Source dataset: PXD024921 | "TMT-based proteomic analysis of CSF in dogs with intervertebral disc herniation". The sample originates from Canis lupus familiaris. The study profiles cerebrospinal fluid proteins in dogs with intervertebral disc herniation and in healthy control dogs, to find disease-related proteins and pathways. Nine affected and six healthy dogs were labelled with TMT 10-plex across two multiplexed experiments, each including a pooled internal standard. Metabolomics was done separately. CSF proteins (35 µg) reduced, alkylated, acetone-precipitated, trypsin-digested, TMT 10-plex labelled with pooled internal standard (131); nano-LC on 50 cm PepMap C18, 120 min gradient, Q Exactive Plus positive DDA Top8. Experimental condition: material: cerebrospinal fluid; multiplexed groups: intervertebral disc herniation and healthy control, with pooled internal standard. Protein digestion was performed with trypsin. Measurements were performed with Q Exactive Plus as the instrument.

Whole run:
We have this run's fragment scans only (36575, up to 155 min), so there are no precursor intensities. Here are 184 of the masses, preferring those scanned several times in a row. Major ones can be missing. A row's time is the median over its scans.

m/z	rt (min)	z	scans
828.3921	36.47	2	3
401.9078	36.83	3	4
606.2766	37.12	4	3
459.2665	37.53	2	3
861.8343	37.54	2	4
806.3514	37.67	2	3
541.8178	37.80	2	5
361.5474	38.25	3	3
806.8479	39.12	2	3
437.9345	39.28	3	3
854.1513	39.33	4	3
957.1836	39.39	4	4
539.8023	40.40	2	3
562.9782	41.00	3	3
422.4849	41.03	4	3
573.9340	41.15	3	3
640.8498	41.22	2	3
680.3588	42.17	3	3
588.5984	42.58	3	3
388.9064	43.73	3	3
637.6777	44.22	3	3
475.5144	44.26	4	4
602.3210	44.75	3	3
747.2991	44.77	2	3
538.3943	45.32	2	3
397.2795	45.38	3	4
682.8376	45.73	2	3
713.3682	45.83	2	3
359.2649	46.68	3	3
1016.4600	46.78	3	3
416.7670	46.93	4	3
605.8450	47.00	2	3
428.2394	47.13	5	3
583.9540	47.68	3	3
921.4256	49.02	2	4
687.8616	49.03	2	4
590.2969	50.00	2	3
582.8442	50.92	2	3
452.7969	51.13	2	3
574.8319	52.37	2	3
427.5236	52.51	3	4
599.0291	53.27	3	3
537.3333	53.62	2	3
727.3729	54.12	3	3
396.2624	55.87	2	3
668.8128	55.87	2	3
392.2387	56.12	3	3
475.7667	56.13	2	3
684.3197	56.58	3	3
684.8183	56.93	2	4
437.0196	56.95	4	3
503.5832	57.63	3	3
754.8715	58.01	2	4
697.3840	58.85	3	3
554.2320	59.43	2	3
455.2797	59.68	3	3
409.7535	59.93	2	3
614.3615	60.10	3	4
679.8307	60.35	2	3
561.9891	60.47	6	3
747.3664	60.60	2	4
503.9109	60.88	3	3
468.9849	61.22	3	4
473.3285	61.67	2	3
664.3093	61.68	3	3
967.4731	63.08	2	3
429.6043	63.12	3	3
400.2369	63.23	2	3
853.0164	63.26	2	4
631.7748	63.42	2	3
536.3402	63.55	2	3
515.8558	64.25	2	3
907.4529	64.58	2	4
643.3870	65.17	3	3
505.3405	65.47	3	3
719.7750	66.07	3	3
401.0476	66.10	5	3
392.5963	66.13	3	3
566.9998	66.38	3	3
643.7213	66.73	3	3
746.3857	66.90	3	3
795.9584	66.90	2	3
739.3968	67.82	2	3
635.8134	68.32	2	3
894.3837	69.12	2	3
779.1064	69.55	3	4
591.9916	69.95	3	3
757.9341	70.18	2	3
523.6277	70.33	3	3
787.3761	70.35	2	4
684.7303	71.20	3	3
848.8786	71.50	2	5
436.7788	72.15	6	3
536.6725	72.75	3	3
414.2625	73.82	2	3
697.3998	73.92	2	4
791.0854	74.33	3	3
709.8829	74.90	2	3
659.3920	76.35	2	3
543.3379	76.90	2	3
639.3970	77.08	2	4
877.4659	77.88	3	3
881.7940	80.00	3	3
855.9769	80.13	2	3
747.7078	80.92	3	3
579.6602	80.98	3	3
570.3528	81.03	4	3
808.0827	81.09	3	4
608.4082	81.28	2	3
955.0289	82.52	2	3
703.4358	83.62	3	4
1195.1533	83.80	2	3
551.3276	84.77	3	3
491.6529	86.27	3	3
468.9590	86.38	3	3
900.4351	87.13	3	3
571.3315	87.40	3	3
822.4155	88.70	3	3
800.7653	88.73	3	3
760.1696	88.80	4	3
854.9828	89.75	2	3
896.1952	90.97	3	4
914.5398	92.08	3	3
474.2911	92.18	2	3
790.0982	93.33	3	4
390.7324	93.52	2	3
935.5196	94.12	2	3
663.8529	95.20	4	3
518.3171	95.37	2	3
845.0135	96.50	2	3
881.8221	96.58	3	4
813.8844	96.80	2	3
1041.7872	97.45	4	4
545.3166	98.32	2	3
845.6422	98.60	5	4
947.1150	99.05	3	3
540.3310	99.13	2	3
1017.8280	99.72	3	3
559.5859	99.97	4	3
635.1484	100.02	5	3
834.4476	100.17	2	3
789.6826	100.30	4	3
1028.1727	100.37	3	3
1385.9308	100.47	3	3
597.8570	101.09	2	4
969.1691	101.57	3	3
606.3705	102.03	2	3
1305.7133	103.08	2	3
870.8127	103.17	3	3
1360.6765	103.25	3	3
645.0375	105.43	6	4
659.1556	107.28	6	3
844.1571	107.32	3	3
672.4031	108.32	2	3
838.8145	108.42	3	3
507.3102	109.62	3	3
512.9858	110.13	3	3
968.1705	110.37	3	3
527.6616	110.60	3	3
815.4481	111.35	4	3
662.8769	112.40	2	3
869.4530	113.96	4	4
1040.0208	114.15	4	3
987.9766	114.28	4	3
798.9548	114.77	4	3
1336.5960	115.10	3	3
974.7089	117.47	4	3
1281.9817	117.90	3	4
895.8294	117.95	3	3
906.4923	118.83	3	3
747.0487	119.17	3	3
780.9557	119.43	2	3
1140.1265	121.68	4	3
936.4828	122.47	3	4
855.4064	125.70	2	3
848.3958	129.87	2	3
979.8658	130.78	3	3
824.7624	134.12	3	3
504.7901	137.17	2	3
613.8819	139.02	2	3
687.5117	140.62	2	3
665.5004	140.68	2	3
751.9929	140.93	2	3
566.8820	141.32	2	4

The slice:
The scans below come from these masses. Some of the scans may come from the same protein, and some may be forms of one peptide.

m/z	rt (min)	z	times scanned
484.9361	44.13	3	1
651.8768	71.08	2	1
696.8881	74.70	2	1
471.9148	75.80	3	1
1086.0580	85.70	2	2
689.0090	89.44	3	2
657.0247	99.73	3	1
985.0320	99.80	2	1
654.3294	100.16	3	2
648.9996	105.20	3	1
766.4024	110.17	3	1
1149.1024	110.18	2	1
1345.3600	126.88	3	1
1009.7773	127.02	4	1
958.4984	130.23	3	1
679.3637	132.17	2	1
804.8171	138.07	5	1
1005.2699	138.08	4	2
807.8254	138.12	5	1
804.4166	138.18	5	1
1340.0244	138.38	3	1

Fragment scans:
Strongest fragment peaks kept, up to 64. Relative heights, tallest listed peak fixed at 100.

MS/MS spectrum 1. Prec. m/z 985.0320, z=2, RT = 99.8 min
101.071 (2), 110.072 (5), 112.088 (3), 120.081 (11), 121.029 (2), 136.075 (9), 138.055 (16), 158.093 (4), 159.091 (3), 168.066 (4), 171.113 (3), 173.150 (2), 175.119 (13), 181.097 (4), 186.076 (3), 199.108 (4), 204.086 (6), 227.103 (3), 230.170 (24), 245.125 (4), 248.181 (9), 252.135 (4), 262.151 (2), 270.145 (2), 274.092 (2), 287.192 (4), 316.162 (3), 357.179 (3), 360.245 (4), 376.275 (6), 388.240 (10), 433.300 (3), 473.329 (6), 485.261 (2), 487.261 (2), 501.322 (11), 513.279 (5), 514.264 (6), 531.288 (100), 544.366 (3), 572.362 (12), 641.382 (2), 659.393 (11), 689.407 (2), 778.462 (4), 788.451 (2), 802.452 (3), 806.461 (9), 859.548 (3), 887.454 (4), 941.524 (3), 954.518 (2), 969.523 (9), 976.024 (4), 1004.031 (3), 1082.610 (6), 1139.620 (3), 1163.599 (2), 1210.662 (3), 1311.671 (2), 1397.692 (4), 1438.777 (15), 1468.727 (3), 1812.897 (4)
Labelled peaks: 175.119 (y1 +R) | 262.151 (y2 +S) | 531.288 (y5 +PTA) | 887.454 (y9) | 1163.599 (y11 +YL) | 1397.692 (y13 +SF) | 1468.727 (y14 +A) | 287.192 (b1 +[TMT6plex]-G) | 388.240 (b2 +T) | 501.322 (b3 +L) | 572.362 (b4 +A) | 659.393 (b5 +S) | 806.461 (b6 +F) | 969.523 (b7 +Y) | 1082.610 (b8 +L) | 1139.620 (b9 +G) | 1210.662 (b10 +A) | 1438.777 (b12 +LD) | 158.093 (y1-NH3) | 245.125 (y2-NH3) | 316.162 (y3-NH3) | 513.279 (y5-H2O) | 514.264 (y5-NH3) | 641.382 (b5-H2O) | 788.451 (b6-H2O) | 360.245 (a2) | 473.329 (a3) | 544.366 (a4) | 778.462 (a6) | 941.524 (a7) | 976.024 (precursor-H2O^2+) | 171.113 (internal-LG) | 181.097 (internal-PT-H2O) | 199.108 (internal-PT) | 252.135 (internal-PTA-H2O) | 270.145 (internal-PTA) | 357.179 (internal-GALD) | 112.088 (immonium R-NH3) | 120.081 (immonium F) | 136.075 (immonium Y) | 230.170 (cleaved tag)
Assignment: [TMT6plex]-GTLASFYLGALDPTASR [0.99]
From: Angiotensinogen (AGT, A0A8C0NFU3)

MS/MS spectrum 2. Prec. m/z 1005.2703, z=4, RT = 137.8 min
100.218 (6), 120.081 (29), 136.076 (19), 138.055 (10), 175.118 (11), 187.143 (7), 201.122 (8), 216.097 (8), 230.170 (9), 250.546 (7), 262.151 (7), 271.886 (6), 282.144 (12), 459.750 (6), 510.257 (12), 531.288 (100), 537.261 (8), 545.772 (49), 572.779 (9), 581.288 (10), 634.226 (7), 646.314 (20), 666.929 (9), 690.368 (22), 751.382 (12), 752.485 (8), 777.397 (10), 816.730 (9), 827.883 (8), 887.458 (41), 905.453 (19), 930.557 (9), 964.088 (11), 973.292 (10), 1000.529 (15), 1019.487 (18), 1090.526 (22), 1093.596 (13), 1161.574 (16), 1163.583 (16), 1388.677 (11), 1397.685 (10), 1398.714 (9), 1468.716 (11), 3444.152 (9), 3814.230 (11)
Relative to scan 1, the neutral mass is about 2049.00 Da heavier. The peaks in common include scan 1's y1, y2, y5, y9, y11, y13 and y14.
Labelled peaks: 175.118 (y1 +R) | 262.151 (y2 +S) | 531.288 (y5 +PTA) | 646.314 (y6 +D) | 887.458 (y9 +GAL) | 1000.529 (y10 +L) | 1163.583 (y11 +Y) | 1397.685 (y13 +SF) | 1468.716 (y14 +A) | 690.368 (b4) | 777.397 (b5 +S) | 905.453 (b6 +Q) | 1019.487 (b7 +N) | 1090.526 (b8 +A) | 1161.574 (b9 +A) | 1388.677 (b12-H2O) | 201.122 (internal-LS) | 216.097 (internal-SQ) | 120.081 (immonium F) | 136.076 (immonium Y) | 230.170 (cleaved tag)
Assignment: [TMT6plex]-MLSESQNAASGTILSPTTLFGTLASFYLGALDPTASR [0.90]
From: Angiotensinogen (AGT, A0A8C0NFU3)

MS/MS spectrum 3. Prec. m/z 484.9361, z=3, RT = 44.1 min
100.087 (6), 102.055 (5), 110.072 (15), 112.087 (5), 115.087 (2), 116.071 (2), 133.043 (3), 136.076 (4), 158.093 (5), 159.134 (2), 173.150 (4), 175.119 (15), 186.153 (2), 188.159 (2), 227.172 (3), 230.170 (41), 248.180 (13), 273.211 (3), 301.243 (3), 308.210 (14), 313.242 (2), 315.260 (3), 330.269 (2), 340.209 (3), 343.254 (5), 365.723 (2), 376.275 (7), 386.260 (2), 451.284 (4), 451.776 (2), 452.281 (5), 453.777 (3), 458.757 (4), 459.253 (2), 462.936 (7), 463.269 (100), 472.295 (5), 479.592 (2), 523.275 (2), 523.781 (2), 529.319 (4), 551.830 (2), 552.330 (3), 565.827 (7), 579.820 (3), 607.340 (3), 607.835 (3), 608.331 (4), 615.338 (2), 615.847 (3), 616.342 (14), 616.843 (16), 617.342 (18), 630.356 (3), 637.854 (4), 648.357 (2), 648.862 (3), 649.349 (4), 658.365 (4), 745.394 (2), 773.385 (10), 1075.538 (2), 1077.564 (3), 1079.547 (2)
Labelled peaks: 175.119 (y1 +R) | 340.209 (y3^2+ +K[TMT6plex]M[Oxidation]) | 343.254 (b1 +[TMT6plex]-L) | 472.295 (b2 +E) | 529.319 (b3 +G) | 658.365 (b4 +E) | 773.385 (b5 +D) | 565.827 (b6^2+ +K[TMT6plex]) | 158.093 (y1-NH3) | 308.210 (y3-CH4SO^2+) | 315.260 (a1) | 745.394 (a5) | 463.269 (precursor-CH4SO^3+) | 102.055 (immonium E) | 112.087 (immonium R-NH3) | 230.170 (cleaved tag)
Assignment: [TMT6plex]-LEGEDK[TMT6plex]M[Oxidation]R at M+1 [0.90]
From: Angiotensinogen (AGT, A0A8C0NFU3)

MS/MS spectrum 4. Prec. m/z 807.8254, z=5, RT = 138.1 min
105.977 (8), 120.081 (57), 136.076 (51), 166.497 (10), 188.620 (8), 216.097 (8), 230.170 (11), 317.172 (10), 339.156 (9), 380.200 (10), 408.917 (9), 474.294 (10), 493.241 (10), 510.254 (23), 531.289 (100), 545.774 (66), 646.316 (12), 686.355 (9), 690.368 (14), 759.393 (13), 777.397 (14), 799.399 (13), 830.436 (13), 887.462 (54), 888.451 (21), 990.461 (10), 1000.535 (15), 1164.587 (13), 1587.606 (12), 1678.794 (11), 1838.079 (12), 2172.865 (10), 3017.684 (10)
Labelled peaks: 531.289 (y5) | 646.316 (y6 +D) | 759.393 (y7 +L) | 380.200 (y7^2+) | 830.436 (y8 +A) | 887.462 (y9 +G) | 1000.535 (y10 +L) | 474.294 (b2 +[TMT6plex]-ML) | 690.368 (b4 +SE) | 777.397 (b5 +S) | 216.097 (internal-SQ) | 120.081 (immonium F) | 136.076 (immonium Y) | 230.170 (cleaved tag)
Assignment: [TMT6plex]-MLSESQNAASGTILSP[Oxidation]TTLFGTLASFYLGALDPTASR at M+1 [0.90]
From: Angiotensinogen (AGT, A0A8C0NFU3)

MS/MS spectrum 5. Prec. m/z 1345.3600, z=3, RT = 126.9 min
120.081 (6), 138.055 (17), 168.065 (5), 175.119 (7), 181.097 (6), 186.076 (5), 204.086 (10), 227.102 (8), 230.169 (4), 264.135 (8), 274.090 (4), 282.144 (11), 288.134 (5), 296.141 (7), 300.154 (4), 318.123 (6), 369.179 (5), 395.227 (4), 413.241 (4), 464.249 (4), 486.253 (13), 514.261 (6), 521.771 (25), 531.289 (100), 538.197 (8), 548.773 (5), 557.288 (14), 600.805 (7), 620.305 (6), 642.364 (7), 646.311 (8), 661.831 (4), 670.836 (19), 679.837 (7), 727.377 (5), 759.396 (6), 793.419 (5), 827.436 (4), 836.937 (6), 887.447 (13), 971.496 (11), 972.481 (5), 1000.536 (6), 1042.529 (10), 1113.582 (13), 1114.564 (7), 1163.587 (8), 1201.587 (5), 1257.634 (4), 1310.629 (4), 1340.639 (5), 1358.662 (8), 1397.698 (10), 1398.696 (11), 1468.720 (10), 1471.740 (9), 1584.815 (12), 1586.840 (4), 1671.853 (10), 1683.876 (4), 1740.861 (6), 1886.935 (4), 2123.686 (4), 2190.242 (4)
Compared with scan 2, this peptide measures about 16.01 Da heavier. Shared peaks include that scan's y1, y5, y6, y9, y10, y11, y13 and y14.
Labelled peaks: 175.119 (y1 +R) | 531.289 (y5) | 646.311 (y6 +D) | 759.396 (y7 +L) | 887.447 (y9 +GA) | 1000.536 (y10 +L) | 1163.587 (y11 +Y) | 1397.698 (y13 +SF) | 1468.720 (y14 +A) | 1886.935 (y18) | 514.261 (y5-NH3) | 1042.529 (y20-NH3^2+) | 642.364 (b4-CH4SO) | 971.496 (b7-CH4SO) | 1358.662 (b12-CH4SO) | 1471.740 (b13-CH4SO) | 282.144 (internal-PTT-H2O) | 300.154 (internal-PTT) | 120.081 (immonium F) | 230.169 (cleaved tag) | 1398.696 (y13 isotope)
Assignment: [TMT6plex]-M[Oxidation]LSESQNAASGTILSPTTLFGTLASFYLGALDPTASR [0.90]
From: Angiotensinogen (AGT, A0A8C0NFU3)

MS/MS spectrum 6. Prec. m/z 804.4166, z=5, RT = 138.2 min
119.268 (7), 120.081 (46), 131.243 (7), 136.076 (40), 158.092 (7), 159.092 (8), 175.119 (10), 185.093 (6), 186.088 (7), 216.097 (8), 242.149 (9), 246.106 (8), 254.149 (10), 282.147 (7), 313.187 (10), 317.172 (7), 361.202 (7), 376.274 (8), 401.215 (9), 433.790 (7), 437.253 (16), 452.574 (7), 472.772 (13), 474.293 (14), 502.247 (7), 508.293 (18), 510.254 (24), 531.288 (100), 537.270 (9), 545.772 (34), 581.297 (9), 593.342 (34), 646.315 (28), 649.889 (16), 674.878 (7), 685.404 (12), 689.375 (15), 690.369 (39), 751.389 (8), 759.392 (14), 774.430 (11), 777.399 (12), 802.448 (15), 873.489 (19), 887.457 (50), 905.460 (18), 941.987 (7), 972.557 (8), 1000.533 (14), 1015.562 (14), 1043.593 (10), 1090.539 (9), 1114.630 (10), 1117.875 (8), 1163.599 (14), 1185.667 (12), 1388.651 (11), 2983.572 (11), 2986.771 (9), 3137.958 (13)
The same neutral mass as scan 2, at another charge and at about the same time. Recurring here: scan 2's b6, b8, y1, y5, y6, y9, y10 and y11.
Labelled peaks: 175.119 (y1 +R) | 531.288 (y5) | 646.315 (y6 +D) | 759.392 (y7 +L) | 887.457 (y9 +GA) | 1000.533 (y10 +L) | 1163.599 (y11 +Y) | 474.293 (b2 +[TMT6plex]-ML) | 690.369 (b4 +SE) | 777.399 (b5 +S) | 905.460 (b6 +Q) | 1090.539 (b8 +NA) | 158.092 (y1-NH3) | 185.093 (internal-SP) | 186.088 (internal-NA) | 216.097 (internal-SQ) | 242.149 (internal-LGA) | 246.106 (internal-SGT) | 120.081 (immonium F) | 136.076 (immonium Y)
Assignment: [TMT6plex]-MLSESQNAASGTILSPTTLFGTLASFYLGALDPTASR [0.90]
From: Angiotensinogen (AGT, A0A8C0NFU3)

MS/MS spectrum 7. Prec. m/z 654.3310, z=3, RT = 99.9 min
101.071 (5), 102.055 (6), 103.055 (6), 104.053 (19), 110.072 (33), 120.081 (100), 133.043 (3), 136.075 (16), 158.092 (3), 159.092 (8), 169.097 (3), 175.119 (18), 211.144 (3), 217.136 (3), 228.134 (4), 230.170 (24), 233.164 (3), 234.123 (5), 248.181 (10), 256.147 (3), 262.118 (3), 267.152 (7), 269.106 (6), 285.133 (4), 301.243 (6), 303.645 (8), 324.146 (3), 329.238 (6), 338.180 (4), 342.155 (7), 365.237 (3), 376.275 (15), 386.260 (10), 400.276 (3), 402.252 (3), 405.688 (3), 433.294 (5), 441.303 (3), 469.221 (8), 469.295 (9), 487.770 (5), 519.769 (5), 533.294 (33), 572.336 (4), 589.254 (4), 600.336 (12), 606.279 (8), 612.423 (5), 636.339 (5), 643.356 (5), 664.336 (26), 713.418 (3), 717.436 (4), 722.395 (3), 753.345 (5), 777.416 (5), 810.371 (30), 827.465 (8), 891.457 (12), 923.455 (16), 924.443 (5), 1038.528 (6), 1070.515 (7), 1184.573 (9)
Labelled peaks: 175.119 (y1 +R) | 338.180 (y2 +Y) | 469.221 (y3 +M) | 606.279 (y4 +H) | 303.645 (y4^2+) | 753.345 (y5 +F) | 810.371 (y6 +G) | 405.688 (y6^2+) | 923.455 (y7 +L) | 1070.515 (y8 +F) | 1184.573 (y9 +N) | 329.238 (b1 +[TMT6plex]-V) | 386.260 (b2 +G) | 533.294 (b3 +M[Oxidation]) | 664.336 (b4 +M) | 777.416 (b5 +L) | 891.457 (b6 +N) | 1038.528 (b7 +F) | 158.092 (y1-NH3) | 589.254 (y4-NH3) | 469.295 (b3-CH4SO) | 600.336 (b4-CH4SO) | 713.418 (b5-CH4SO) | 827.465 (b6-CH4SO) | 301.243 (a1) | 636.339 (a4) | 228.134 (internal-LN) | 234.123 (internal-NF-CO) | 262.118 (internal-NF) | 269.106 (internal-HM) | 285.133 (internal-FH) | 342.155 (internal-GFH) | 104.053 (immonium M) | 110.072 (immonium H) | 120.081 (immonium F) | 136.075 (immonium Y) | 230.170 (cleaved tag)
Assignment: [TMT6plex]-VGM[Oxidation]MLNFLGFHMYR [0.99]
From: Angiotensinogen (AGT, A0A8C0NFU3)

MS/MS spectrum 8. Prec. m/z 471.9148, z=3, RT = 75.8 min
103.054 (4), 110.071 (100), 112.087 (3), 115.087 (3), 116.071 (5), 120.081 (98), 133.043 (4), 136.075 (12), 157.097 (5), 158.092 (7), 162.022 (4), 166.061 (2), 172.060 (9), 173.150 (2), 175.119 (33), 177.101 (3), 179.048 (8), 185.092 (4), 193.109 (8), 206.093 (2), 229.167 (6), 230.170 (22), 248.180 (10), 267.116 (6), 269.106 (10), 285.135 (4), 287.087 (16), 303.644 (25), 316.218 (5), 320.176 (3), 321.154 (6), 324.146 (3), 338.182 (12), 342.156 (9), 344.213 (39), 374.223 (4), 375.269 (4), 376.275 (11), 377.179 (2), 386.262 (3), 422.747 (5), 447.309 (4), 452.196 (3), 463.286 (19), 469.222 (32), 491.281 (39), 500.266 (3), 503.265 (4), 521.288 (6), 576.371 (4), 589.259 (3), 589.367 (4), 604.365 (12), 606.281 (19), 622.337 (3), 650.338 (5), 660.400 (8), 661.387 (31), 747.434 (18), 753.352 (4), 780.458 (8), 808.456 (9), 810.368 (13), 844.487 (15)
Compared with scan 7, this peptide measures about 547.25 Da lighter. Shared peaks include scan 7's y1, y2, y3, y4, y4^2+, y5 and y6. Shifted by that mass: that scan's b6 to 344.213 (b1 here), b7 to 491.281 (b2 here).
Labelled peaks: 175.119 (y1 +R) | 338.182 (y2 +Y) | 469.222 (y3 +M) | 606.281 (y4 +H) | 303.644 (y4^2+) | 753.352 (y5 +F) | 377.179 (y5^2+) | 810.368 (y6 +G) | 344.213 (b1 +[TMT6plex]-N) | 491.281 (b2 +F) | 604.365 (b3 +L) | 661.387 (b4 +G) | 808.456 (b5 +F) | 158.092 (y1-NH3) | 321.154 (y2-NH3) | 452.196 (y3-NH3) | 589.259 (y4-NH3) | 316.218 (a1) | 463.286 (a2) | 576.371 (a3) | 780.458 (a5) | 269.106 (internal-HM) | 285.135 (internal-FH) | 342.156 (internal-GFH) | 110.071 (immonium H) | 112.087 (immonium R-NH3) | 120.081 (immonium F) | 136.075 (immonium Y) | 230.170 (cleaved tag)
Assignment: [TMT6plex]-NFLGFHMYR [0.99]
From: Angiotensinogen (AGT, A0A8C0NFU3)

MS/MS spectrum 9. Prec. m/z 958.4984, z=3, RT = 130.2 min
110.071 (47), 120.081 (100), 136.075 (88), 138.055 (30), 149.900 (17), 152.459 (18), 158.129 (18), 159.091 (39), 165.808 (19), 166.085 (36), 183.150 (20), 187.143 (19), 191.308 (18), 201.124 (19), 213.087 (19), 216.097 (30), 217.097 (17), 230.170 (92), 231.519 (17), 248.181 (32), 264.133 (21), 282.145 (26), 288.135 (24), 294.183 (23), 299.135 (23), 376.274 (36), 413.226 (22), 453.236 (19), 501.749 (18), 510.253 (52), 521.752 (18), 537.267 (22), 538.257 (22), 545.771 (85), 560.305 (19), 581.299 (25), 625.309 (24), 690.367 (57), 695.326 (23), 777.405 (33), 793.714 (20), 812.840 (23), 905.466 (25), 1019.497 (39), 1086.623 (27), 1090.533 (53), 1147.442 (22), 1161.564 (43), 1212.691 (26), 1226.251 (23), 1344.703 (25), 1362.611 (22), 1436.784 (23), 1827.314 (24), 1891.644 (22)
Relative to scan 6, this peptide measures about 1144.57 Da lighter. Recurring here: that scan's b4, b5 and b8.
Labelled peaks: 166.085 (y1 +F) | 690.367 (b4) | 777.405 (b5 +S) | 1019.497 (b7 +QN) | 1090.533 (b8 +A) | 1161.564 (b9 +A) | 216.097 (internal-ASG) | 560.305 (internal-PTTLF) | 120.081 (immonium F) | 230.170 (cleaved tag)
Assignment: [TMT6plex]-MLSESQNAASGTILSPTTLFGTLASF [0.90]
From: Angiotensinogen (AGT, A0A8C0NFU3)

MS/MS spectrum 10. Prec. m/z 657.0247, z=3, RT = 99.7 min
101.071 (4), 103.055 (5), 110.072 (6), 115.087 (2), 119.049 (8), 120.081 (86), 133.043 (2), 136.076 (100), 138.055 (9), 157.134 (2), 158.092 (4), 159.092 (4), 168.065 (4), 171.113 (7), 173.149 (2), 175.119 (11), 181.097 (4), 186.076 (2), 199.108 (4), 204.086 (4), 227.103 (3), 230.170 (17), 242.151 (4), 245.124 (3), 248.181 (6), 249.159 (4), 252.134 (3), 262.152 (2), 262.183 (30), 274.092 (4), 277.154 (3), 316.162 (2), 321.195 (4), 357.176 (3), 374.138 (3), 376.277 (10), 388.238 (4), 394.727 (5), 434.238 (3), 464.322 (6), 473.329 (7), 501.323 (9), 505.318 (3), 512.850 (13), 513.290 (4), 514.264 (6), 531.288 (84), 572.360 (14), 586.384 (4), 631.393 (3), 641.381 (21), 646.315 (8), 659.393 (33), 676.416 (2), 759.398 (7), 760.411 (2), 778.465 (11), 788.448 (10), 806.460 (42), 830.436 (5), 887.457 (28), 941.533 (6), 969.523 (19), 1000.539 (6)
The same neutral mass as scan 1, at another charge and at about the same time. Recurring here: scan 1's b4, b5, b6, b7, y1, y2, y5 and y9.
Labelled peaks: 175.119 (y1 +R) | 262.152 (y2 +S) | 434.238 (y4 +TA) | 531.288 (y5 +P) | 646.315 (y6 +D) | 759.398 (y7 +L) | 830.436 (y8 +A) | 887.457 (y9 +G) | 1000.539 (y10 +L) | 388.238 (b2 +[TMT6plex]-GT) | 501.323 (b3 +L) | 572.360 (b4 +A) | 659.393 (b5 +S) | 806.460 (b6 +F) | 969.523 (b7 +Y) | 158.092 (y1-NH3) | 245.124 (y2-NH3) | 316.162 (y3-NH3) | 514.264 (y5-NH3) | 641.381 (b5-H2O) | 788.448 (b6-H2O) | 473.329 (a3) | 631.393 (a5) | 778.465 (a6) | 941.533 (a7) | 171.113 (internal-LG) | 181.097 (internal-PT-H2O) | 199.108 (internal-PT) | 242.151 (internal-LGA) | 249.159 (internal-YL-CO) | 277.154 (internal-YL) | 357.176 (internal-GALD) | 120.081 (immonium F) | 136.076 (immonium Y) | 230.170 (cleaved tag)
Assignment: [TMT6plex]-GTLASFYLGALDPTASR [0.99]
From: Angiotensinogen (AGT, A0A8C0NFU3)

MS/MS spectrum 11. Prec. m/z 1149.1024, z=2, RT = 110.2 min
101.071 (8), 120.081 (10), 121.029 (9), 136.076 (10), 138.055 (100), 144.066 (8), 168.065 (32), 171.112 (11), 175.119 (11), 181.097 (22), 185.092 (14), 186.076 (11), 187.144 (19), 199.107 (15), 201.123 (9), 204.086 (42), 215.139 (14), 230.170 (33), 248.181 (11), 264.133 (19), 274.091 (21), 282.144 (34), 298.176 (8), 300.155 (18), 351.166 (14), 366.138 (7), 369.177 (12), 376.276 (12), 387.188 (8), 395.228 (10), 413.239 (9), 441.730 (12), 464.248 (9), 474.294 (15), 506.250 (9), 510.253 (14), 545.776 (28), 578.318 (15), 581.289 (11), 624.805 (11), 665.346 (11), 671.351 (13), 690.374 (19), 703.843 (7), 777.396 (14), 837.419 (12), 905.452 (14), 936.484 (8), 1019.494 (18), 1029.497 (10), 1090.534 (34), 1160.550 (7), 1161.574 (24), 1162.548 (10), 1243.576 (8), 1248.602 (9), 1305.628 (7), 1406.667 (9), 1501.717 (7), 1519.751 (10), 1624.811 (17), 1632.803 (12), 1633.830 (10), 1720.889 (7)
Compared with scan 9, this peptide measures about 576.28 Da lighter. The peaks in common include scan 9's b4, b5, b7, b8 and b9.
Labelled peaks: 578.318 (y5) | 665.346 (y6 +S) | 474.294 (b2 +[TMT6plex]-ML) | 690.374 (b4 +SE) | 777.396 (b5 +S) | 905.452 (b6 +Q) | 1019.494 (b7 +N) | 1090.534 (b8 +A) | 1161.574 (b9 +A) | 1248.602 (b10 +S) | 1305.628 (b11 +G) | 1406.667 (b12 +T) | 1519.751 (b13 +I) | 282.144 (internal-PTT-H2O) | 298.176 (internal-LSP) | 300.155 (internal-PTT) | 387.188 (internal-SPTT) | 413.239 (internal-PTTL) | 101.071 (immonium Q) | 120.081 (immonium F) | 230.170 (cleaved tag)
Assignment: [TMT6plex]-MLSESQNAASGTILSPTTLF [0.99]
From: Angiotensinogen (AGT, A0A8C0NFU3)

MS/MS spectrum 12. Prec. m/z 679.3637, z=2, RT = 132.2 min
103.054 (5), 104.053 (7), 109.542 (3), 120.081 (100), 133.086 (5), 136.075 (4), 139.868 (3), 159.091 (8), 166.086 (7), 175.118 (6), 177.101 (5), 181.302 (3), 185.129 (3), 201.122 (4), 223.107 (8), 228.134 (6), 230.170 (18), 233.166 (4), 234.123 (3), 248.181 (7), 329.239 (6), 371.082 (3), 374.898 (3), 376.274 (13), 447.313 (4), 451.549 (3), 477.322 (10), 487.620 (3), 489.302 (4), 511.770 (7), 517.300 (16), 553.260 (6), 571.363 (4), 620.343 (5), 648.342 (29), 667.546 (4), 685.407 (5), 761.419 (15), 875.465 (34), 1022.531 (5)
Labelled peaks: 166.086 (y1 +F) | 223.107 (y2 +G) | 329.239 (b1 +[TMT6plex]-V) | 517.300 (b3 +GM) | 648.342 (b4 +M) | 761.419 (b5 +L) | 875.465 (b6 +N) | 1022.531 (b7 +F) | 489.302 (a3) | 620.343 (a4) | 228.134 (internal-LN) | 104.053 (immonium M) | 120.081 (immonium F) | 230.170 (cleaved tag)
Assignment: [TMT6plex]-VGMMLNFLGF [0.99]
From: Angiotensinogen (AGT, A0A8C0NFU3)

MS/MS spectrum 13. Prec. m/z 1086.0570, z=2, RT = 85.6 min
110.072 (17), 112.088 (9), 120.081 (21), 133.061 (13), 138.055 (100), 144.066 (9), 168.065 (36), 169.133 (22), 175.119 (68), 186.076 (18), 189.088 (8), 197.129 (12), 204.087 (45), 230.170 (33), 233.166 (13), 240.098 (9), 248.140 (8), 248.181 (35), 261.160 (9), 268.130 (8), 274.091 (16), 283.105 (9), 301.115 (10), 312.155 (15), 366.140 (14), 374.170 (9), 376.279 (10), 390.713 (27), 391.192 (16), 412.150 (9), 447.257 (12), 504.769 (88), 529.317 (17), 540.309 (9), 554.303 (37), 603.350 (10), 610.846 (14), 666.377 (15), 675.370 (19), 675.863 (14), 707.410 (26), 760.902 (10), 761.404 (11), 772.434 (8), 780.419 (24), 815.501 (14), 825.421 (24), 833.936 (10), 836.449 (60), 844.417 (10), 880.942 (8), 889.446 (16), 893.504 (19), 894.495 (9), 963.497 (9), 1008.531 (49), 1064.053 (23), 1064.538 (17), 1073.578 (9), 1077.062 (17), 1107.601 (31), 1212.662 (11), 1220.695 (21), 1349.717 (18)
Labelled peaks: 175.119 (y1 +R) | 391.192 (y3 +SE) | 603.350 (y5 +LV) | 815.501 (y7 +LV) | 1073.578 (y9 +EE) | 707.410 (y12^2+ +ALR) | 836.449 (y14^2+ +EE) | 189.088 (b2 +TS) | 374.170 (y3-NH3) | 1212.662 (y10-NH3) | 268.130 (b3-H2O) | 1077.062 (precursor-H2O^2+) | 112.088 (immonium R-NH3)
Assignment: TSPVDEEALREELVLVSER [0.85]; other [0.15]
From: Angiotensinogen (AGT, A0A8C0NFU3)

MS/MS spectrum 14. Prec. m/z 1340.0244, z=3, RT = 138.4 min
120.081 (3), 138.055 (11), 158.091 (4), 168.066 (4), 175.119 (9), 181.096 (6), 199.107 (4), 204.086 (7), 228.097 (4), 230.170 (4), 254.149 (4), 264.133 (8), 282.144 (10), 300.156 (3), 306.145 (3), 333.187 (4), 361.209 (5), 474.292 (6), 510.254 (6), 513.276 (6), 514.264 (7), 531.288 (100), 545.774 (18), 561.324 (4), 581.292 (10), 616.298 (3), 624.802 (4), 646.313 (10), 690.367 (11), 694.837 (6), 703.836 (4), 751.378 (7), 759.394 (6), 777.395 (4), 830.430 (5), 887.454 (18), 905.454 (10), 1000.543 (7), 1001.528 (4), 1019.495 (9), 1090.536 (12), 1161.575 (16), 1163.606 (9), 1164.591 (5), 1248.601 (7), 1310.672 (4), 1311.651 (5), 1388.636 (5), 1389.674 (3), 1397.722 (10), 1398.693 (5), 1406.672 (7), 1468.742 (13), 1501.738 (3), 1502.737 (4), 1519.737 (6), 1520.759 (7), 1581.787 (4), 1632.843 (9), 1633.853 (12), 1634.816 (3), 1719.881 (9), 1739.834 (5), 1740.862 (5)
The same neutral mass as scan 2, in a different charge state. Shared peaks include that scan's b9, y1, y5, y6, y9, y10, y11 and y14.
Labelled peaks: 175.119 (y1 +R) | 333.187 (y3 +AS) | 531.288 (y5 +PT) | 646.313 (y6 +D) | 759.394 (y7 +L) | 830.430 (y8 +A) | 887.454 (y9 +G) | 1000.543 (y10 +L) | 1163.606 (y11 +Y) | 1310.672 (y12 +F) | 1397.722 (y13 +S) | 1468.742 (y14 +A) | 361.209 (b1 +[TMT6plex]-M) | 474.292 (b2 +L) | 561.324 (b3 +S) | 690.367 (b4 +E) | 777.395 (b5 +S) | 905.454 (b6 +Q) | 1019.495 (b7 +N) | 1090.536 (b8 +A) | 1161.575 (b9 +A) | 1248.601 (b10 +S) | 1406.672 (b12 +GT) | 1519.737 (b13 +I) | 1632.843 (b14 +L) | 1719.881 (b15 +S) | 158.091 (y1-NH3) | 513.276 (y5-H2O) | 514.264 (y5-NH3) | 1501.738 (b13-H2O) | 1502.737 (b13-NH3) | 181.096 (internal-PT-H2O) | 199.107 (internal-PT) | 282.144 (internal-PTT-H2O) | 300.156 (internal-PTT) | 306.145 (internal-FGT) | 120.081 (immonium F) | 230.170 (cleaved tag) | 1633.853 (b14 isotope)
Assignment: [TMT6plex]-MLSESQNAASGTILSPTTLFGTLASFYLGALDPTASR [0.99]
From: Angiotensinogen (AGT, A0A8C0NFU3)

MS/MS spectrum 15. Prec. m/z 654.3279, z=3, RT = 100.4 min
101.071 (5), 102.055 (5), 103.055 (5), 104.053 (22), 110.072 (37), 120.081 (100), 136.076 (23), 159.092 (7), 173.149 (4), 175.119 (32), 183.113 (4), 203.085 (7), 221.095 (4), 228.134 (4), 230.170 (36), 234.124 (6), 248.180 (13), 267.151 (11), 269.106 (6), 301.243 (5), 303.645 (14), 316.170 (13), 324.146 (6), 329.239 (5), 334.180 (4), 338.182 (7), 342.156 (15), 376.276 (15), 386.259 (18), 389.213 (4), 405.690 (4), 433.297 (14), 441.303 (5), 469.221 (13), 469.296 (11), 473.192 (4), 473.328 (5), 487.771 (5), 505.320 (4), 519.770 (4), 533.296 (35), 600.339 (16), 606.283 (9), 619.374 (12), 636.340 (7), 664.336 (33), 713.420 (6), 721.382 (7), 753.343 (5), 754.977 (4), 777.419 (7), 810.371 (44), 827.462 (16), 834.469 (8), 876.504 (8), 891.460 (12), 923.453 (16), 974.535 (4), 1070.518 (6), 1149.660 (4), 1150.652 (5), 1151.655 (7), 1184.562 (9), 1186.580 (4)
The same precursor as scan 7. Shared peaks include scan 7's y4, y4^2+, y5, y6, y6^2+, y7, y8 and y9.
Labelled peaks: 175.119 (y1 +R) | 338.182 (y2 +Y) | 469.221 (y3 +M) | 606.283 (y4 +H) | 303.645 (y4^2+) | 753.343 (y5 +F) | 810.371 (y6 +G) | 405.690 (y6^2+) | 923.453 (y7 +L) | 1070.518 (y8 +F) | 1184.562 (y9 +N) | 329.239 (b1 +[TMT6plex]-V) | 386.259 (b2 +G) | 533.296 (b3 +M[Oxidation]) | 664.336 (b4 +M) | 777.419 (b5 +L) | 891.460 (b6 +N) | 469.296 (b3-CH4SO) | 600.339 (b4-CH4SO) | 713.420 (b5-CH4SO) | 827.462 (b6-CH4SO) | 974.535 (b7-CH4SO) | 301.243 (a1) | 636.340 (a4) | 228.134 (internal-LN) | 269.106 (internal-HM) | 342.156 (internal-GFH) | 104.053 (immonium M) | 110.072 (immonium H) | 120.081 (immonium F) | 136.076 (immonium Y) | 230.170 (cleaved tag)
Assignment: [TMT6plex]-VGM[Oxidation]MLNFLGFHMYR [0.90]
From: Angiotensinogen (AGT, A0A8C0NFU3)

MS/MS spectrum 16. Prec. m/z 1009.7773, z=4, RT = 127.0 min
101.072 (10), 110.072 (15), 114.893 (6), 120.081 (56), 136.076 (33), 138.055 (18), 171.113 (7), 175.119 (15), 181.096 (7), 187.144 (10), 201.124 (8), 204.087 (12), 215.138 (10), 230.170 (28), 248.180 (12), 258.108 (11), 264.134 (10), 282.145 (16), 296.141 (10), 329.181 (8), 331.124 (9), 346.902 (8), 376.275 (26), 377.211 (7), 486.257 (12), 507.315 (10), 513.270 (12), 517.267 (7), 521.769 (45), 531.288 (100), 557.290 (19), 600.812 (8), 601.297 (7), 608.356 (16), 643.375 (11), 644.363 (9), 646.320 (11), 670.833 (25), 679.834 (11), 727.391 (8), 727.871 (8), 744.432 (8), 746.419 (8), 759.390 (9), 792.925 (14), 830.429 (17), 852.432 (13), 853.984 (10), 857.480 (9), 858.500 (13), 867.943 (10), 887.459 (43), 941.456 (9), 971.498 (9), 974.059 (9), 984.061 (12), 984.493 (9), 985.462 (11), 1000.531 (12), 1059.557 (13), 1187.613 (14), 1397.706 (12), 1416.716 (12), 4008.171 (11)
Labelled peaks: 175.119 (y1 +R) | 531.288 (y5) | 646.320 (y6 +D) | 759.390 (y7 +L) | 830.429 (y8 +A) | 887.459 (y9 +G) | 1000.531 (y10 +L) | 1397.706 (y13 +SFY) | 377.211 (b1 +[TMT6plex]-M[Oxidation]) | 513.270 (y5-H2O) | 971.498 (b7-CH4SO) | 101.072 (immonium Q) | 120.081 (immonium F) | 136.076 (immonium Y) | 230.170 (cleaved tag)
Assignment: [TMT6plex]-M[Oxidation]LSESQNAASGTILSPTTLFGTLASFYLGALDPTASR at M+2 [0.85]; other [0.15]
From: Angiotensinogen (AGT, A0A8C0NFU3)

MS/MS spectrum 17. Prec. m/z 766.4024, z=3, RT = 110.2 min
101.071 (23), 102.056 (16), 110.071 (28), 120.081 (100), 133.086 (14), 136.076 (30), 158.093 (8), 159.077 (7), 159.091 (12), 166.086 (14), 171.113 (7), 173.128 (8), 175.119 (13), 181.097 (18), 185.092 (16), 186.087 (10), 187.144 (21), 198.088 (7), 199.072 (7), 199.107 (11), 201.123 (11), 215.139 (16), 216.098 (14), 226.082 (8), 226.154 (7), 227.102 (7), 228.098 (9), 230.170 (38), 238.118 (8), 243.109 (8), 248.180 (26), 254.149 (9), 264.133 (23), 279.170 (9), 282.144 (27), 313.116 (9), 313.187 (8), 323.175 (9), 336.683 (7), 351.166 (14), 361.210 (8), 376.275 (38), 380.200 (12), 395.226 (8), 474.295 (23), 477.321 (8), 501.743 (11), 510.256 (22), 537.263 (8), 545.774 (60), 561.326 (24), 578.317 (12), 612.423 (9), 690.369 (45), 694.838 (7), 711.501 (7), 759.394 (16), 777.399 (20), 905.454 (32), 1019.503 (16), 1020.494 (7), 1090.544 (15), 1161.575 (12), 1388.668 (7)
Same neutral mass as scan 11, in a different charge state and at about the same time. Shared peaks include that scan's b2, b4, b5, b6, b7, b8, b9 and y5.
Labelled peaks: 166.086 (y1 +F) | 279.170 (y2 +L) | 578.317 (y5 +PTT) | 361.210 (b1 +[TMT6plex]-M) | 474.295 (b2 +L) | 561.326 (b3 +S) | 690.369 (b4 +E) | 777.399 (b5 +S) | 905.454 (b6 +Q) | 1019.503 (b7 +N) | 1090.544 (b8 +A) | 1161.575 (b9 +A) | 759.394 (b5-H2O) | 1388.668 (b12-H2O) | 198.088 (internal-ASG-H2O) | 216.098 (internal-ASG) | 101.071 (immonium Q) | 102.056 (immonium E) | 120.081 (immonium F) | 230.170 (cleaved tag)
Assignment: [TMT6plex]-MLSESQNAASGTILSPTTLF [0.99]
From: Angiotensinogen (AGT, A0A8C0NFU3)

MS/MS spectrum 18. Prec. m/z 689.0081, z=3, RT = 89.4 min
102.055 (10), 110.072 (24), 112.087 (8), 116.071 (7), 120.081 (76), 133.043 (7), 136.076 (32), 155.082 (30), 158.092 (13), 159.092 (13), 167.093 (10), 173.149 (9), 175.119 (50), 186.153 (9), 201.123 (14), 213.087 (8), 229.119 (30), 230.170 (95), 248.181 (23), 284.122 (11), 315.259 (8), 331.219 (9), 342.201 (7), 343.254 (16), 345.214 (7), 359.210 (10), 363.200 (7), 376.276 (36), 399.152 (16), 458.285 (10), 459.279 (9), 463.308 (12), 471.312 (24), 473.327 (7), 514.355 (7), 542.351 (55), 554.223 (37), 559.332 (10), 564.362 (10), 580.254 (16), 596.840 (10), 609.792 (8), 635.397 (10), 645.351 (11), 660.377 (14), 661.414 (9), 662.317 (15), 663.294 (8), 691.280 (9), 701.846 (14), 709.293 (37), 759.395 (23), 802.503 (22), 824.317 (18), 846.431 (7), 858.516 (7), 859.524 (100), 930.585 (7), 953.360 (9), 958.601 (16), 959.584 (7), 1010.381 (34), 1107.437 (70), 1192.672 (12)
Labelled peaks: 175.119 (y1 +R) | 363.200 (y3 +TS) | 580.254 (y5 +GC[Carbamidomethyl]) | 709.293 (y6 +Q[Deamidated]) | 824.317 (y7 +D) | 953.360 (y8 +E) | 1010.381 (y9 +G) | 1107.437 (y10 +P) | 554.223 (y10^2+) | 343.254 (b1 +[TMT6plex]-L) | 471.312 (b2 +Q) | 542.351 (b3 +A) | 802.503 (b5 +FL) | 859.524 (b6 +G) | 958.601 (b7 +V) | 158.092 (y1-NH3) | 691.280 (y6-H2O) | 315.259 (a1) | 514.355 (a3) | 155.082 (internal-PG) | 284.122 (internal-PGE) | 399.152 (internal-PGED) | 102.055 (immonium E) | 112.087 (immonium R-NH3) | 120.081 (immonium F) | 133.043 (immonium C(cam)) | 230.170 (cleaved tag)
Assignment: [TMT6plex]-LQAFLGVPGEDQ[Deamidated]GC[Carbamidomethyl]TSR [0.90]
From: Angiotensinogen (AGT, A0A8C0NFU3)

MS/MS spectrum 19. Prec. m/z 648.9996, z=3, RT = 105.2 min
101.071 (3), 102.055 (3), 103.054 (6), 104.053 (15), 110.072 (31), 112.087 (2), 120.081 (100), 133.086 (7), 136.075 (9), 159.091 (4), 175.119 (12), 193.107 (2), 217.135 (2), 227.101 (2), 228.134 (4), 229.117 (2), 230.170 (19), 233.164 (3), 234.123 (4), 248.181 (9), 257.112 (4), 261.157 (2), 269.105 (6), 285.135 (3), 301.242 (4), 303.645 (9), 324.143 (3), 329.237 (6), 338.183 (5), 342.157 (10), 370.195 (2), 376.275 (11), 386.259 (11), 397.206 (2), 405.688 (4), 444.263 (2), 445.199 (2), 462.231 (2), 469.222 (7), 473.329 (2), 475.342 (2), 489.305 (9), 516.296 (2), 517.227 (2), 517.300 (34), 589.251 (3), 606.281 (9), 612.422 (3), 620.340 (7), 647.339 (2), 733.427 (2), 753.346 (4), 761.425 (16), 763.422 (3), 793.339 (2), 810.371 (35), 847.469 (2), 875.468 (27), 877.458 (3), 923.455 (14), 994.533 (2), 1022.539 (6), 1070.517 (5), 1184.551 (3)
Relative to scan 15, this peptide measures about 15.98 Da lighter. Recurring here: scan 15's y3, y4, y4^2+, y5, y6, y6^2+, y7 and y8. Moved by the same mass: scan 15's b3 to 517.300, b5 to 761.425, b6 to 875.468.
Labelled peaks: 175.119 (y1 +R) | 338.183 (y2 +Y) | 469.222 (y3 +M) | 606.281 (y4 +H) | 303.645 (y4^2+) | 753.346 (y5 +F) | 810.371 (y6 +G) | 405.688 (y6^2+) | 923.455 (y7 +L) | 462.231 (y7^2+) | 1070.517 (y8 +F) | 329.237 (b1 +[TMT6plex]-V) | 386.259 (b2 +G) | 517.300 (b3 +M) | 761.425 (b5 +ML) | 875.468 (b6 +N) | 1022.539 (b7 +F) | 589.251 (y4-NH3) | 793.339 (y6-NH3) | 301.242 (a1) | 489.305 (a3) | 733.427 (a5) | 847.469 (a6) | 228.134 (internal-LN) | 233.164 (internal-FL-CO) | 261.157 (internal-FL) | 269.105 (internal-HM) | 285.135 (internal-FH) | 342.157 (internal-GFH) | 104.053 (immonium M) | 110.072 (immonium H) | 112.087 (immonium R-NH3) | 120.081 (immonium F) | 136.075 (immonium Y) | 230.170 (cleaved tag)
Assignment: [TMT6plex]-VGMMLNFLGFHMYR [0.99]
From: Angiotensinogen (AGT, A0A8C0NFU3)

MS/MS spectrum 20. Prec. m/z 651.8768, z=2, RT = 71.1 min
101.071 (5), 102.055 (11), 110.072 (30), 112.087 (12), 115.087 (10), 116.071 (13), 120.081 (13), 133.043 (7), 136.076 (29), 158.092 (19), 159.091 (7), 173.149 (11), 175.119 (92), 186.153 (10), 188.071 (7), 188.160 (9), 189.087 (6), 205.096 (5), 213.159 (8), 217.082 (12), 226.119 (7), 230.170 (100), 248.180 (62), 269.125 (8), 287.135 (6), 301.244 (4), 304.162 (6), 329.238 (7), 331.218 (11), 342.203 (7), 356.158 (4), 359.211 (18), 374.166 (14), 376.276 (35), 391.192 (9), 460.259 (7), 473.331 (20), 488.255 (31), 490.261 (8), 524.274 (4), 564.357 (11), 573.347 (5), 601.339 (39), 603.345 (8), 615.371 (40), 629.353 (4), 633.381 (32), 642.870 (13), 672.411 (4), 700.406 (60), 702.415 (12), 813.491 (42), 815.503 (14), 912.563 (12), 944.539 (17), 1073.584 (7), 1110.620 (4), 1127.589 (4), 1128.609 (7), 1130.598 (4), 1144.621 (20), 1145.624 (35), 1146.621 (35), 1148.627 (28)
Against scan 13, this peptide measures about 868.36 Da lighter. Recurring here: that scan's y1, y3, y5 and y7.
Labelled peaks: 175.119 (y1 +R) | 304.162 (y2 +E) | 391.192 (y3 +S) | 490.261 (y4 +V) | 603.345 (y5 +L) | 702.415 (y6 +V) | 815.503 (y7 +L) | 944.539 (y8 +E) | 359.211 (b1 +[TMT6plex]-E) | 488.255 (b2 +E) | 601.339 (b3 +L) | 700.406 (b4 +V) | 813.491 (b5 +L) | 912.563 (b6 +V) | 158.092 (y1-NH3) | 287.135 (y2-NH3) | 374.166 (y3-NH3) | 1110.620 (b8-H2O) | 331.218 (a1) | 460.259 (a2) | 573.347 (a3) | 672.411 (a4) | 642.870 (precursor-H2O^2+) | 342.203 (internal-ELV) | 102.055 (immonium E) | 112.087 (immonium R-NH3) | 230.170 (cleaved tag)
Assignment: [TMT6plex]-EELVLVSER [0.99]
From: Angiotensinogen (AGT, A0A8C0NFU3)

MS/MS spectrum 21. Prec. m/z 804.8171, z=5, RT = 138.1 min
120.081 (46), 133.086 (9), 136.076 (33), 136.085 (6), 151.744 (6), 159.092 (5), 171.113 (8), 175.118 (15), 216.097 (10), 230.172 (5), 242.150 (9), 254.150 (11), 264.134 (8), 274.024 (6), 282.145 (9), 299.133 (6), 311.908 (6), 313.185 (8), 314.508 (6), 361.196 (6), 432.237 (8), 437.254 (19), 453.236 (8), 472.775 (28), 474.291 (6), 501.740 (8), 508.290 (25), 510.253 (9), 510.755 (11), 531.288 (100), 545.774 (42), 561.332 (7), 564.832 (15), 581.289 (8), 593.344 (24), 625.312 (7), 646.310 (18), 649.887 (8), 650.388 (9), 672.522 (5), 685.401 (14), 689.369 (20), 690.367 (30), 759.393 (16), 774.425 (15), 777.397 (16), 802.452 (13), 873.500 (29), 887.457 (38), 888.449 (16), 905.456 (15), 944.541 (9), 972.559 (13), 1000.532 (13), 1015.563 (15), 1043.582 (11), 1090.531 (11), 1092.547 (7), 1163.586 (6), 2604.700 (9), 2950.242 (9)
Labelled peaks: 175.118 (y1 +R) | 531.288 (y5) | 646.310 (y6 +D) | 759.393 (y7 +L) | 887.457 (y9 +GA) | 1000.532 (y10 +L) | 1163.586 (y11 +Y) | 474.291 (b2 +[TMT6plex]-ML) | 561.332 (b3 +S) | 690.367 (b4 +E) | 777.397 (b5 +S) | 905.456 (b6 +Q) | 1090.531 (b8 +NA) | 1092.547 (y21-H2O^2+) | 171.113 (internal-LG) | 216.097 (internal-SQ) | 242.150 (internal-LGA) | 120.081 (immonium F) | 136.076 (immonium Y)
Assignment: [TMT6plex]-MLSESQNAASGTILSPTTLFGTLASFYLGALDPTASR at M+2 [0.90]
From: Angiotensinogen (AGT, A0A8C0NFU3)

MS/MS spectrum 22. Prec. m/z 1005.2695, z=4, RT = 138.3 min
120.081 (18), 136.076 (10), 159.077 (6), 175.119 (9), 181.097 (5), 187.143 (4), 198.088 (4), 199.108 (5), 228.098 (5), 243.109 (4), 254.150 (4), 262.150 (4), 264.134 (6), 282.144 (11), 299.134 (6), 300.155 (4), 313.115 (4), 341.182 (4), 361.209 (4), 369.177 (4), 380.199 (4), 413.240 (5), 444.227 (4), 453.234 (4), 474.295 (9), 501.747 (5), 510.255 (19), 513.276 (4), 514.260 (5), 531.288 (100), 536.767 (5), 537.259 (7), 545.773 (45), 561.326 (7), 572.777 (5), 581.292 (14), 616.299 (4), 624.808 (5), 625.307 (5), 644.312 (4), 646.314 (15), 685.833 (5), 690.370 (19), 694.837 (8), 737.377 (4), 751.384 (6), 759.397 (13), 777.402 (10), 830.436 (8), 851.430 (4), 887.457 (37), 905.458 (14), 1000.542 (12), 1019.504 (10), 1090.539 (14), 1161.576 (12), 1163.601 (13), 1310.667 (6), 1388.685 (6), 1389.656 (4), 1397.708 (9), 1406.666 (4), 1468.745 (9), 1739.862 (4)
Same neutral mass as scan 6, at another charge and at about the same time. The peaks in common include that scan's b8, y1, y5, y6, y7, y9, y10 and y11.
Labelled peaks: 175.119 (y1 +R) | 262.150 (y2 +S) | 531.288 (y5 +PTA) | 646.314 (y6 +D) | 759.397 (y7 +L) | 380.199 (y7^2+) | 830.436 (y8 +A) | 887.457 (y9 +G) | 444.227 (y9^2+) | 1000.542 (y10 +L) | 1163.601 (y11 +Y) | 1310.667 (y12 +F) | 1397.708 (y13 +S) | 1468.745 (y14 +A) | 361.209 (b1 +[TMT6plex]-M) | 474.295 (b2 +L) | 561.326 (b3 +S) | 690.370 (b4 +E) | 777.402 (b5 +S) | 905.458 (b6 +Q) | 1019.504 (b7 +N) | 1090.539 (b8 +A) | 1161.576 (b9 +A) | 1406.666 (b12 +SGT) | 513.276 (y5-H2O) | 514.260 (y5-NH3) | 1389.656 (b12-NH3) | 159.077 (internal-AS) | 181.097 (internal-PT-H2O) | 199.108 (internal-PT) | 243.109 (internal-QN) | 282.144 (internal-PTT-H2O) | 300.155 (internal-PTT) | 413.240 (internal-PTTL) | 120.081 (immonium F) | 136.076 (immonium Y)
Assignment: [TMT6plex]-MLSESQNAASGTILSPTTLFGTLASFYLGALDPTASR [0.99]
From: Angiotensinogen (AGT, A0A8C0NFU3)

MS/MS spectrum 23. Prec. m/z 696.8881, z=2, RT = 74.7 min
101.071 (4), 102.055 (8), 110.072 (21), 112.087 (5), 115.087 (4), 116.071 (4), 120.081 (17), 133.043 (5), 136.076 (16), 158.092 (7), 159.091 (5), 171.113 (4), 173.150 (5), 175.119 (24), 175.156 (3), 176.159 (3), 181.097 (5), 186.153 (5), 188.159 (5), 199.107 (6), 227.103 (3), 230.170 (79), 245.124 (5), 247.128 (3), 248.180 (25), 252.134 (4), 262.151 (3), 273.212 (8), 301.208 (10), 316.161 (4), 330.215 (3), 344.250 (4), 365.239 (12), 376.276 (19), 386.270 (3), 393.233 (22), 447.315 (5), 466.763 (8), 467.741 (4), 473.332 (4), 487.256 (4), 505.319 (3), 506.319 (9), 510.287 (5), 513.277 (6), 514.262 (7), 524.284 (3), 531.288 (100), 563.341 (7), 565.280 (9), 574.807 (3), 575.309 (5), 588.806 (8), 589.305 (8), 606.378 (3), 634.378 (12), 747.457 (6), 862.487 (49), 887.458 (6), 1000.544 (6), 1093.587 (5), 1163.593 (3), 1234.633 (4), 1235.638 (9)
Against scan 1, the neutral mass is about 576.29 Da lighter. The peaks in common include scan 1's y1, y2, y5 and y9. Shifted by that mass: scan 1's b7 to 393.233 (b1 here), b8 to 506.319 (b2 here), b9 to 563.341 (b3 here), b10 to 634.378 (b4 here), b12 to 862.487 (b6 here).
Labelled peaks: 175.119 (y1 +R) | 262.151 (y2 +S) | 531.288 (y5 +PTA) | 887.458 (y9) | 1000.544 (y10 +L) | 393.233 (b1 +[TMT6plex]-Y) | 506.319 (b2 +L) | 563.341 (b3 +G) | 634.378 (b4 +A) | 747.457 (b5 +L) | 862.487 (b6 +D) | 158.092 (y1-NH3) | 245.124 (y2-NH3) | 316.161 (y3-NH3) | 513.277 (y5-H2O) | 514.262 (y5-NH3) | 365.239 (a1) | 606.378 (a4) | 171.113 (internal-LG) | 181.097 (internal-PT-H2O) | 199.107 (internal-PT) | 112.087 (immonium R-NH3) | 136.076 (immonium Y) | 230.170 (cleaved tag)
Assignment: [TMT6plex]-YLGALDPTASR [0.99]
From: Angiotensinogen (AGT, A0A8C0NFU3)

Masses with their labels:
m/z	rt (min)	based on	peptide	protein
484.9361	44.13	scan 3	[TMT6plex]-LEGEDK[TMT6plex]M[Oxidation]R at M+1	AGT
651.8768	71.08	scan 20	[TMT6plex]-EELVLVSER	AGT
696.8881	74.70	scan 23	[TMT6plex]-YLGALDPTASR	AGT
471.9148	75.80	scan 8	[TMT6plex]-NFLGFHMYR	AGT
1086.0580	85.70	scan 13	TSPVDEEALREELVLVSER	AGT
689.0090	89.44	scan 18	[TMT6plex]-LQAFLGVPGEDQ[Deamidated]GC[Carbamidomethyl]TSR	AGT
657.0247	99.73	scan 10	[TMT6plex]-GTLASFYLGALDPTASR	AGT
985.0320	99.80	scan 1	[TMT6plex]-GTLASFYLGALDPTASR	AGT
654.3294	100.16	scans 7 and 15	[TMT6plex]-VGM[Oxidation]MLNFLGFHMYR	AGT
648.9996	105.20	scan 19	[TMT6plex]-VGMMLNFLGFHMYR	AGT
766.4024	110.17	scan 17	[TMT6plex]-MLSESQNAASGTILSPTTLF	AGT
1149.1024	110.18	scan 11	[TMT6plex]-MLSESQNAASGTILSPTTLF	AGT
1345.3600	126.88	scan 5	[TMT6plex]-M[Oxidation]LSESQNAASGTILSPTTLFGTLASFYLGALDPTASR	AGT
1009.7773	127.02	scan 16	[TMT6plex]-M[Oxidation]LSESQNAASGTILSPTTLFGTLASFYLGALDPTASR at M+2	AGT
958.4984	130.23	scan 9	[TMT6plex]-MLSESQNAASGTILSPTTLFGTLASF	AGT
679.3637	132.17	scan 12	[TMT6plex]-VGMMLNFLGF	AGT
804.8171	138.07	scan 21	[TMT6plex]-MLSESQNAASGTILSPTTLFGTLASFYLGALDPTASR at M+2	AGT
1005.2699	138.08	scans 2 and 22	[TMT6plex]-MLSESQNAASGTILSPTTLFGTLASFYLGALDPTASR	AGT
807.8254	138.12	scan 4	[TMT6plex]-MLSESQNAASGTILSP[Oxidation]TTLFGTLASFYLGALDPTASR at M+1	AGT
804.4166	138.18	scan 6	[TMT6plex]-MLSESQNAASGTILSPTTLFGTLASFYLGALDPTASR	AGT
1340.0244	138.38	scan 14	[TMT6plex]-MLSESQNAASGTILSPTTLFGTLASFYLGALDPTASR	AGT

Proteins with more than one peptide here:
- Scans 1, 2, 3, 4, 5, 6, 7, 8, 9, 10, 11, 12, 13, 14, 15, 16, 17, 18, 19, 20, 21, 22 and 23: 12 peptides of Angiotensinogen (AGT, A0A8C0NFU3). These scans cover residues 129-155 and 159-226 of its 539 residues.